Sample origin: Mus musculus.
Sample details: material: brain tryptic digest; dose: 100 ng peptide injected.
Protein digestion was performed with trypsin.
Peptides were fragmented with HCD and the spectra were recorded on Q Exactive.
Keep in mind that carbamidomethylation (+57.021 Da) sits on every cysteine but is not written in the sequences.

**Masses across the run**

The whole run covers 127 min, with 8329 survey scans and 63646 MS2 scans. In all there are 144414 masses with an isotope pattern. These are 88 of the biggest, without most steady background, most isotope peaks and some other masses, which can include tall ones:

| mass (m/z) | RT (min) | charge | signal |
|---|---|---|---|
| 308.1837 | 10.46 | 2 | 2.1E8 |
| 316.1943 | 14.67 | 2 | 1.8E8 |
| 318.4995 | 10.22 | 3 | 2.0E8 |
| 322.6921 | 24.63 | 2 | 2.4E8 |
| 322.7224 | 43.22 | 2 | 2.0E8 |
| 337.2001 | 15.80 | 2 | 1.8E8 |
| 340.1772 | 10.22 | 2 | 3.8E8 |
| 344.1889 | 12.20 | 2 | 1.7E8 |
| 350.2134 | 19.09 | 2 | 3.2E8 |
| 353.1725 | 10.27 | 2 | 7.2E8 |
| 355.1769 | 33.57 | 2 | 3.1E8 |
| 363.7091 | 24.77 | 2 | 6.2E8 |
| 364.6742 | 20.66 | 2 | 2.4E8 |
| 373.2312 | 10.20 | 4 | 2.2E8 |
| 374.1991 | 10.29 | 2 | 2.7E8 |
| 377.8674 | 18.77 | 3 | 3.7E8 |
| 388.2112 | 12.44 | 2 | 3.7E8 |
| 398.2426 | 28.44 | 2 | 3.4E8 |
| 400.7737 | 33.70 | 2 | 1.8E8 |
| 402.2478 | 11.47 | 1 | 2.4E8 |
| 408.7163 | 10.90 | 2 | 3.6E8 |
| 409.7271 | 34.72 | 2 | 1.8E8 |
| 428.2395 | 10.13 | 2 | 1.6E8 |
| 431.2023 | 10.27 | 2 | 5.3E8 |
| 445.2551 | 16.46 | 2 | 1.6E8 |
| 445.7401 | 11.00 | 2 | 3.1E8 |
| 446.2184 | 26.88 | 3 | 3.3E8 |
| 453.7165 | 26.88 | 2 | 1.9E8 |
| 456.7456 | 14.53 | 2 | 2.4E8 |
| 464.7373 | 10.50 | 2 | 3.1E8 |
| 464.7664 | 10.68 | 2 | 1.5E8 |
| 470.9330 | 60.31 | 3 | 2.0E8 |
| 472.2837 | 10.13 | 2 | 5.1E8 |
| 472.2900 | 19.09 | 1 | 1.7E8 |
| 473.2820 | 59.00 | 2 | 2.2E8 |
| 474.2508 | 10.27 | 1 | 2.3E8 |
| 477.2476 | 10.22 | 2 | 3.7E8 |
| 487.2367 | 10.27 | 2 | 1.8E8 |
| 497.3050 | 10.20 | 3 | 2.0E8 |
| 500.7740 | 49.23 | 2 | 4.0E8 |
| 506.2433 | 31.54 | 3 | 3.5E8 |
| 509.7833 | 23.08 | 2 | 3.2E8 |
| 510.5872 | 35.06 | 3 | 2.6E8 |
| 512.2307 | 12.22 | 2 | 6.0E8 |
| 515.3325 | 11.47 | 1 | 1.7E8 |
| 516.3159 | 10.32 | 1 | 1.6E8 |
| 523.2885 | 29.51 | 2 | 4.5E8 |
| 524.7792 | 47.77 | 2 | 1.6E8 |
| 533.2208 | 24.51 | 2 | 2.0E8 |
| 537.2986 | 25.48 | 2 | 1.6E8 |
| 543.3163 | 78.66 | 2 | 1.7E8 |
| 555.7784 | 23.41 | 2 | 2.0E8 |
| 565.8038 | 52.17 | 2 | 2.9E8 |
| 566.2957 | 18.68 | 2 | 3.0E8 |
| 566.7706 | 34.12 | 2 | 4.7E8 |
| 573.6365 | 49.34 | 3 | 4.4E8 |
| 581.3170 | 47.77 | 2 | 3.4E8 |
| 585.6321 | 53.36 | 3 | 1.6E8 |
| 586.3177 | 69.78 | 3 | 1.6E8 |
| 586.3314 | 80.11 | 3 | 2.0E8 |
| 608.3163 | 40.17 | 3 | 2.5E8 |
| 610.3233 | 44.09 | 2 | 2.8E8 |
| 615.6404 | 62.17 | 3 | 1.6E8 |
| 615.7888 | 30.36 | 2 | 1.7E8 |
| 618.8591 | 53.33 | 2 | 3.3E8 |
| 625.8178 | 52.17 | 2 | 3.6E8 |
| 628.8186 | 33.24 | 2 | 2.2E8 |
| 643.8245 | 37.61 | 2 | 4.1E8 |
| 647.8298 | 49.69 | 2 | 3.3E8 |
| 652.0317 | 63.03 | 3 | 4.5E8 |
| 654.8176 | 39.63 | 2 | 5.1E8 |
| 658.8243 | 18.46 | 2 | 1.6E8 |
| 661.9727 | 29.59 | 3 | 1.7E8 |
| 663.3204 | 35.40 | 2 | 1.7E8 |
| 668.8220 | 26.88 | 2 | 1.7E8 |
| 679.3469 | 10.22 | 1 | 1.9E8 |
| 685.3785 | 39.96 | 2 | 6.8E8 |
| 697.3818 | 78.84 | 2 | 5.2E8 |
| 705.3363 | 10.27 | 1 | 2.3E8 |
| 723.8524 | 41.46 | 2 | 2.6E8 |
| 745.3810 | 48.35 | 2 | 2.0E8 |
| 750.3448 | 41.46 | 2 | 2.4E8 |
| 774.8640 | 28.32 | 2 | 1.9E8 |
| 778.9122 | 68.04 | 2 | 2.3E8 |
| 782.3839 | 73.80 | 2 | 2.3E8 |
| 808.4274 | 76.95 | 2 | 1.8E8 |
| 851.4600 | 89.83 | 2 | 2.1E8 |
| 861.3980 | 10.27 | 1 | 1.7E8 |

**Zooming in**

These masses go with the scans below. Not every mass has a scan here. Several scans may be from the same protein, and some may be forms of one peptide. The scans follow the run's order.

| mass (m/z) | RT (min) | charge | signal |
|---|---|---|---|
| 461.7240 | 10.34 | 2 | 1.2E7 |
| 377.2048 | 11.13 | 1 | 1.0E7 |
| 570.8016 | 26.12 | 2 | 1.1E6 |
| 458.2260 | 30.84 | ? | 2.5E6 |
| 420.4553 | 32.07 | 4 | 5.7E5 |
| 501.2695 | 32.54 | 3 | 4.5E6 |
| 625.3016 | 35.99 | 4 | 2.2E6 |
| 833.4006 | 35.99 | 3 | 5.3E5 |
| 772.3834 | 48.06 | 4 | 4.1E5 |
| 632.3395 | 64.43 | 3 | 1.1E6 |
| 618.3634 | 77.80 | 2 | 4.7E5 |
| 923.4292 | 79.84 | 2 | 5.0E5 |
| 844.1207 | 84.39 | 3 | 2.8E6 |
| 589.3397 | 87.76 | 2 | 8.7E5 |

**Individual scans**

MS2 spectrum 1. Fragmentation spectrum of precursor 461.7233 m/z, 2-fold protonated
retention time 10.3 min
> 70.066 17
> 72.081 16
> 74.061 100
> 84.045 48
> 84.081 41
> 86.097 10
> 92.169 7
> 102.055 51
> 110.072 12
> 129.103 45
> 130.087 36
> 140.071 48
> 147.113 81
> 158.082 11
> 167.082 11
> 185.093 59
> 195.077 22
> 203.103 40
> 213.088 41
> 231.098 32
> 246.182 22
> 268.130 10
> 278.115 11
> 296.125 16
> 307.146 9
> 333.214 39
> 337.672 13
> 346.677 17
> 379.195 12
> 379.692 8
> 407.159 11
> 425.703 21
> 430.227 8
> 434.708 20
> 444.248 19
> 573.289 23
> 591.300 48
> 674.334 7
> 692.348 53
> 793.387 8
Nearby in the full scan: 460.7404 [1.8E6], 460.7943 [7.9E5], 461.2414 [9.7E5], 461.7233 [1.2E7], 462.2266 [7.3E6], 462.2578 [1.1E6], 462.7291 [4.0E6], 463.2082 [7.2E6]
Top hit: ETTEESVK - 99%
Fragment matches: imm T (74.06) | y1 (147.11) | y6 (692.35) | a1 (102.06) | y5 (591.30) | imm E-H2O (84.05) | y1-H2O (129.10) | imm K-NH3 (84.08) | b2-H2O (213.09) | a2 (203.10) | y3 (333.21) | y1-NH3 (130.09) | b2 (231.10) | y5-H2O (573.29) | y2 (246.18) | y4-H2O (444.25) | y6^2 (346.68) | imm V (72.08) | y6-H2O^2 (337.67) | y6-H2O (674.33)

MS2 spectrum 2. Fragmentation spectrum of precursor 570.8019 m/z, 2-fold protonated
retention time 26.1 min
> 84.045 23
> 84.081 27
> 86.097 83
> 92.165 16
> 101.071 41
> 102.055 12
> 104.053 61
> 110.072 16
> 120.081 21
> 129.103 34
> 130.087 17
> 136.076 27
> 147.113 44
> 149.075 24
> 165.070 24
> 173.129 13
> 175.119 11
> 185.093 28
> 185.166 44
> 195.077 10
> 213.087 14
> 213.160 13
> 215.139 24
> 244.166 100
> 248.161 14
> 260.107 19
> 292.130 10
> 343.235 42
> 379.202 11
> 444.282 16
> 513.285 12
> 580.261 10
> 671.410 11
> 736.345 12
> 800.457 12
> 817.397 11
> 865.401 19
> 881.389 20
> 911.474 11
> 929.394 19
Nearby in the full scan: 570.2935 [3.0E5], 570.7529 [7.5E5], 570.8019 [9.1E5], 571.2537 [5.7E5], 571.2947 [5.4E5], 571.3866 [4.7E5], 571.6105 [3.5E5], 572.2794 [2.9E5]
Top hit: DPQEQVTPVK - 99%
Fragment matches: y1 (147.11) | y3 (343.24) | imm Q (101.07) | y1-H2O (129.10) | a2 (185.09) | imm K-NH3 (84.08) | imm E-H2O (84.05) | y1-NH3 (130.09) | y4 (444.28) | b2 (213.09) | y9^2 (513.29) | y7 (800.46) | imm E (102.06) | y6 (671.41) | b2-H2O (195.08)

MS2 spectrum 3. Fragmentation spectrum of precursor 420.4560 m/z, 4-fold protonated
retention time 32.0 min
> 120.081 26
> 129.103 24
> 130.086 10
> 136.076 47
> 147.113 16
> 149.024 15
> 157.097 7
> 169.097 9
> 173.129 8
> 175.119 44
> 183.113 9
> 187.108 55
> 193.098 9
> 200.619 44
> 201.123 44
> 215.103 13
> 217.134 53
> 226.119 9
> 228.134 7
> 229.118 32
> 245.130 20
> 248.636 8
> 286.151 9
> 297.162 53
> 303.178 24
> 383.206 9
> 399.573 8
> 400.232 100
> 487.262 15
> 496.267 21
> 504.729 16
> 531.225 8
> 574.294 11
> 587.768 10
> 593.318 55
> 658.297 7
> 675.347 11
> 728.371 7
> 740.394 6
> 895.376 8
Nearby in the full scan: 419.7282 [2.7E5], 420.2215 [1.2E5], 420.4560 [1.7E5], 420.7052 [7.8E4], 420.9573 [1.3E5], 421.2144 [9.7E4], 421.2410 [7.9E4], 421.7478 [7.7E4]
Top hit: IDVEGHHYGPSSPQR - 99%
Fragment matches: y3 (400.23) | int DV-CO (187.11) | imm Y (136.08) | a2 (201.12) | y3^2 (200.62) | y1 (175.12) | b2 (229.12) | y2 (303.18) | b9^2 (504.73) | y4 (487.26) | int DV (215.10) | y5 (574.29) | b11-H2O^2 (587.77) | int PQ (226.12) | y3-NH3 (383.21) | y2-NH3 (286.15) | y7 (728.37)

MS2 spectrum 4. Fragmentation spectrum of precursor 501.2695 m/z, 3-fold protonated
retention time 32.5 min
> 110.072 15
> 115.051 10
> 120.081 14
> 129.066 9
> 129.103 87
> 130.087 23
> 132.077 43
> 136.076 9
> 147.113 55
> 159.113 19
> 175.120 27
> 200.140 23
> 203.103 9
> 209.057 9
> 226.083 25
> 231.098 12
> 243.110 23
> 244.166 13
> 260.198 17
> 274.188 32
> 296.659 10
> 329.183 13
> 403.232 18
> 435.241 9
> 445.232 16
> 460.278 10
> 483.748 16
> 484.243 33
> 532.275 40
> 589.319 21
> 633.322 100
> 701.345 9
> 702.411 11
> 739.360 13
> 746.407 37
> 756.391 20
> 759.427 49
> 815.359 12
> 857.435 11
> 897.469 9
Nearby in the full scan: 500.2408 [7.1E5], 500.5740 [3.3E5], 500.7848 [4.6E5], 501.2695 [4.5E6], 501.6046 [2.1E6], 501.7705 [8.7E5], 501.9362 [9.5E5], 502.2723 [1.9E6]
Top hit: AKEPTTQITEEVR - 99%
Fragment matches: y5 (633.32) | y4 (532.28) | y6 (746.41) | y2 (274.19) | y1 (175.12) | b2 (200.14) | b7 (756.39) | y3 (403.23) | b3 (329.18) | b7-NH3 (739.36) | y7-NH3 (857.44) | b8^2 (435.24)

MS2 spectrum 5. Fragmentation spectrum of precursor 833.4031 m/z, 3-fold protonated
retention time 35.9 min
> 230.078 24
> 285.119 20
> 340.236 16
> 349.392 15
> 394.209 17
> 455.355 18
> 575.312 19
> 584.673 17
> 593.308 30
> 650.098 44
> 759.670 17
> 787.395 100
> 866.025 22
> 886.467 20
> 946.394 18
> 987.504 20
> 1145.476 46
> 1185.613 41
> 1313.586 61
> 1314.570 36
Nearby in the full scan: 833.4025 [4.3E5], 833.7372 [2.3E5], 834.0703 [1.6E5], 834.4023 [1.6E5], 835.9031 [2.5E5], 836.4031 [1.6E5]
Top hit: GGDMSEEKPVDPAPTTVPDGENKK - 90%
Fragment matches: y7 (787.40) | b13 (1313.59) | b11 (1145.48) | y11 (1185.61) | y11^2 (593.31) | b3 (230.08) | y9 (987.50) | y8 (886.47) | y5 (575.31)

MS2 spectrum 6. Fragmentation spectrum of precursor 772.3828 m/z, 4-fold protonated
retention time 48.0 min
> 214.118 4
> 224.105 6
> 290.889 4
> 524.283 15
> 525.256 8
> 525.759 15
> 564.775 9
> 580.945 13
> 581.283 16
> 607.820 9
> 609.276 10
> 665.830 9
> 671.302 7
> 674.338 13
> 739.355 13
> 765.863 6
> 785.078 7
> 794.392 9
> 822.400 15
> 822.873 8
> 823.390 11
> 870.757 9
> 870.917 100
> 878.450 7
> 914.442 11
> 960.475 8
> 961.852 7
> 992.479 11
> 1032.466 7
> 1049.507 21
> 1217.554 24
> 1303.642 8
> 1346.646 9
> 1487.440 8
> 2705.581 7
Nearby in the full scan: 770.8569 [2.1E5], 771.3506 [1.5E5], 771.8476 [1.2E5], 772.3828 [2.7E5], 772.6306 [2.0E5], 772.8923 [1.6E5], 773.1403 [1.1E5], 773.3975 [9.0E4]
Top hit: RESLTSFGNGPLSPGGPSKPGGGGGGPGSSSTSR - 60%
Fragment matches: y21^2 (870.92) | y15 (1217.55) | b10 (1049.51) | y21^3 M+1 (581.28) | y20^2 (822.40) | int PGGPSK (524.28) | y21^3 (580.95) | b6 (674.34) | b9 (992.48) | y22^2 (914.44) | y15^2 (609.28) | b13 (1346.65) | b11-H2O^2 (564.78) | b10^2 (525.26) | b8 (878.45) | b10-NH3 (1032.47)

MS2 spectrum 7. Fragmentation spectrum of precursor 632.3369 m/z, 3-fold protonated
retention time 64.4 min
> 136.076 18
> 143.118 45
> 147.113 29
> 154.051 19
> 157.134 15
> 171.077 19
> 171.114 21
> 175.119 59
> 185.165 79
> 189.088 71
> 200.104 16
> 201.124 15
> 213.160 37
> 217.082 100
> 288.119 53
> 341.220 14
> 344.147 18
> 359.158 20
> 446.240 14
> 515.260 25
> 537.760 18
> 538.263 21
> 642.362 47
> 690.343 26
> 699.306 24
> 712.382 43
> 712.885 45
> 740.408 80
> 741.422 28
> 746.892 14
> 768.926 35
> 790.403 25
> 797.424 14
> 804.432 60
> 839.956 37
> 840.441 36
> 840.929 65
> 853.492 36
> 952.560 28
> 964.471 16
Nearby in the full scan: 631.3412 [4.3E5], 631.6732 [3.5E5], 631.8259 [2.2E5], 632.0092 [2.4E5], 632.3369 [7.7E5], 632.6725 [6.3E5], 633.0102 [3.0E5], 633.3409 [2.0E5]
Top hit: SEAALDDLQVLPKPQDR - 99%
Fragment matches: b2 (217.08) | y6 (740.41) | int VL-CO (185.17) | a2 (189.09) | y1 (175.12) | b3 (288.12) | y12^2 M+1 (712.89) | y12^2 (712.38) | int VL (213.16) | y15^2 (839.96) | y7 (853.49) | y13^2 (768.93) | y8 (952.56) | y4 (515.26) | b4 (359.16) | int LDD (344.15) | int LQV (341.22)

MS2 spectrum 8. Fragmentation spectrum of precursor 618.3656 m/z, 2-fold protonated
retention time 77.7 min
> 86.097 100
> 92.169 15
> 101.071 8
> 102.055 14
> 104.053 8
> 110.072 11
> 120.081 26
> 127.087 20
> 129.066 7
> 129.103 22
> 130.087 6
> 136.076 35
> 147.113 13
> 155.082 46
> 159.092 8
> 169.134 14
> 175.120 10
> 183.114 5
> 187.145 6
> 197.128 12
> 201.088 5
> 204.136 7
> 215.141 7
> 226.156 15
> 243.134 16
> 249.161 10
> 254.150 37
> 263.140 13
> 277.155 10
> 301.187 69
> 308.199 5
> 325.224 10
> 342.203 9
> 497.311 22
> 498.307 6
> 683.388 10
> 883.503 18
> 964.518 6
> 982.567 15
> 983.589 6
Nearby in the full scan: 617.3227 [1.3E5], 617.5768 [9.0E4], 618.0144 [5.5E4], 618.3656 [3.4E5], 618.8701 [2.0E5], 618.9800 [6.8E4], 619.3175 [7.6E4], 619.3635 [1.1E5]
Top hit: GPVVSLWPVPGK - 99%
Fragment matches: imm L/I (86.10) | y3 (301.19) | b2 (155.08) | b3 (254.15) | y5 (497.31) | y1-H2O (129.10) | a2 (127.09) | y8 (883.50) | a3 (226.16) | y9 (982.57) | int PV-CO (169.13) | y1 (147.11) | int PV (197.13) | y6 (683.39) | y6^2 (342.20) | imm W (159.09) | y2 (204.14) | y1-NH3 (130.09)

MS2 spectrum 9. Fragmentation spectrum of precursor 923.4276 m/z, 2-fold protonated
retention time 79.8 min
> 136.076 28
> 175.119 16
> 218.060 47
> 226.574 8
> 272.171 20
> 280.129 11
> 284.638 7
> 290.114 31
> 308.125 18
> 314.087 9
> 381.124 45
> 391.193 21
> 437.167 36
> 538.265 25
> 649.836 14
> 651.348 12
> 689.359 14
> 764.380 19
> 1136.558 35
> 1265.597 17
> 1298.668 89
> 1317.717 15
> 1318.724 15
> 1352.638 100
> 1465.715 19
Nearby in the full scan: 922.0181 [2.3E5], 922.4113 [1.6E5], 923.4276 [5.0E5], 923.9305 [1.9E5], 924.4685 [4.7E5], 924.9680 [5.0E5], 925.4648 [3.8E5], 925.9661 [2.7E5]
Top hit: GCYLSEEELNIFSER - 99%
Fragment matches: y11 (1352.64) | b2 (218.06) | b3 (381.12) | y9 (1136.56) | imm Y (136.08) | y4 (538.27) | y3 (391.19) | y12 (1465.72) | y10 (1265.60) | y1 (175.12) | y5 (651.35)

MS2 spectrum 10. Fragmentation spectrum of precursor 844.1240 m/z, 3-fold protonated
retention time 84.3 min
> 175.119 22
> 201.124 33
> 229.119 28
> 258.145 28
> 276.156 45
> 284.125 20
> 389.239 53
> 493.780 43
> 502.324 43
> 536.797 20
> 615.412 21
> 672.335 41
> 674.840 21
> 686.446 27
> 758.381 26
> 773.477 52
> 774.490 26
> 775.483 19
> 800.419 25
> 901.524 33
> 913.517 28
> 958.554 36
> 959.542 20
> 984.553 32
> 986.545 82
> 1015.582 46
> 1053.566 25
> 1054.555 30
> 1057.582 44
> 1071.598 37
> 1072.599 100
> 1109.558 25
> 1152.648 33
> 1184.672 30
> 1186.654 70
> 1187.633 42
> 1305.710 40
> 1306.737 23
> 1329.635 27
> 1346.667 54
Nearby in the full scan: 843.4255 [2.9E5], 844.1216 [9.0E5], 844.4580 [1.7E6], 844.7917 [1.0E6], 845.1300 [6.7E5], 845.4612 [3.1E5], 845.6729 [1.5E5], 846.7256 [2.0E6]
Top hit: ALKPGEFGLASICNGGGGASALLIEK - 99%
Fragment matches: y12 (1072.60) | y13 (1186.65) | y14 (1346.67) | y3 (389.24) | y7 (773.48) | y11 (1015.58) | y2 (276.16) | y4 (502.32) | b11 (1071.60) | y10 (958.55) | int SI (201.12) | y9 (901.52) | b10 (984.55) | b11-NH3 (1054.56) | b12 (1184.67) | b9 (913.52) | y2-H2O (258.15) | y14-NH3 (1329.64) | y6 (686.45) | b15^2 (758.38) | b11-H2O (1053.57) | b8 (800.42) | y23^2 (1109.56) | y5 (615.41) | int PGE (284.13) | y12^2 (536.80)

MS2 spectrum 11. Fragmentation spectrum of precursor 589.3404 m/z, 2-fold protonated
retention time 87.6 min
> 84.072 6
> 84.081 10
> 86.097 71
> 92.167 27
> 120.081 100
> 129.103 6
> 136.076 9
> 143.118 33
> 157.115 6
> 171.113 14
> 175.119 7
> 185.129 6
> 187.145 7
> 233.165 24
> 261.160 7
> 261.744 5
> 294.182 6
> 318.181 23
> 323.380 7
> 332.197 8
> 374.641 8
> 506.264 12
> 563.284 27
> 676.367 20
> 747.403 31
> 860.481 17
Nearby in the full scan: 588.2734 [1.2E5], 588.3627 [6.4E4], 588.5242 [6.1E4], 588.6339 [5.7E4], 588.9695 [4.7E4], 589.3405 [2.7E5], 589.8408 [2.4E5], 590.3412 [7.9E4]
Top hit: GIFLAIGPDFK - 99%
Fragment matches: imm F (120.08) | imm L/I (86.10) | a2 (143.12) | y7 (747.40) | y5 (563.28) | int IF-CO (233.17) | b3 (318.18) | y6 (676.37) | y8 (860.48) | b2 (171.11) | y4 (506.26) | imm K-NH3 (84.08) | int FLA (332.20) | int IF (261.16) | y2 (294.18) | int LA (185.13) | y1-H2O (129.10)

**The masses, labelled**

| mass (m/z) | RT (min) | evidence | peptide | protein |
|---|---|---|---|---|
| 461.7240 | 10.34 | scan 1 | ETTEESVK | Gda |
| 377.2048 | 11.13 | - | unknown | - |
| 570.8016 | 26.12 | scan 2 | DPQEQVTPVK | Itpr1 |
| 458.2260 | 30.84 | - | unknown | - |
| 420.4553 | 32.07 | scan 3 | IDVEGHHYGPSSPQR | Enpp6 |
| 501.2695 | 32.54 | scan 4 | AKEPTTQITEEVR | Itpr1 |
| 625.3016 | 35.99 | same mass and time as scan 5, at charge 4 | GGDMSEEKPVDPAPTTVPDGENKK | Tmx2 |
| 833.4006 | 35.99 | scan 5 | GGDMSEEKPVDPAPTTVPDGENKK | Tmx2 |
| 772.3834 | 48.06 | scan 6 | RESLTSFGNGPLSPGGPSKPGGGGGGPGSSSTSR (uncertain) | Itpr1, if the peptide is right |
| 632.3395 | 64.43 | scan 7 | SEAALDDLQVLPKPQDR | Cracdl |
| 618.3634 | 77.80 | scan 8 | GPVVSLWPVPGK | Enpp6 |
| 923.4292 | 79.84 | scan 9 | GCYLSEEELNIFSER | Gda |
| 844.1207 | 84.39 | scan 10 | ALKPGEFGLASICNGGGGASALLIEK | Acat1 |
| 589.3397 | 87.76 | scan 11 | GIFLAIGPDFK | Enpp6 |

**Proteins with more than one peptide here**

- Scans 1 and 9: 2 peptides of Guanine deaminase (Gda, Q9R111). These scans cover residues 182-189 and 280-294 of its 454 residues.
- Scans 2 and 4: 2 peptides of Inositol 1,4,5-trisphosphate-gated calcium channel ITPR1 (Itpr1, P11881). These scans cover residues 793-802 and 1900-1912 of its 2749 residues. Scan 6 may belong here too.
- Scans 3, 8 and 11: 3 peptides of Glycerophosphocholine cholinephosphodiesterase ENPP6 (Enpp6, Q8BGN3). These scans cover residues 192-206, 271-282 and 365-375 of its 440 residues.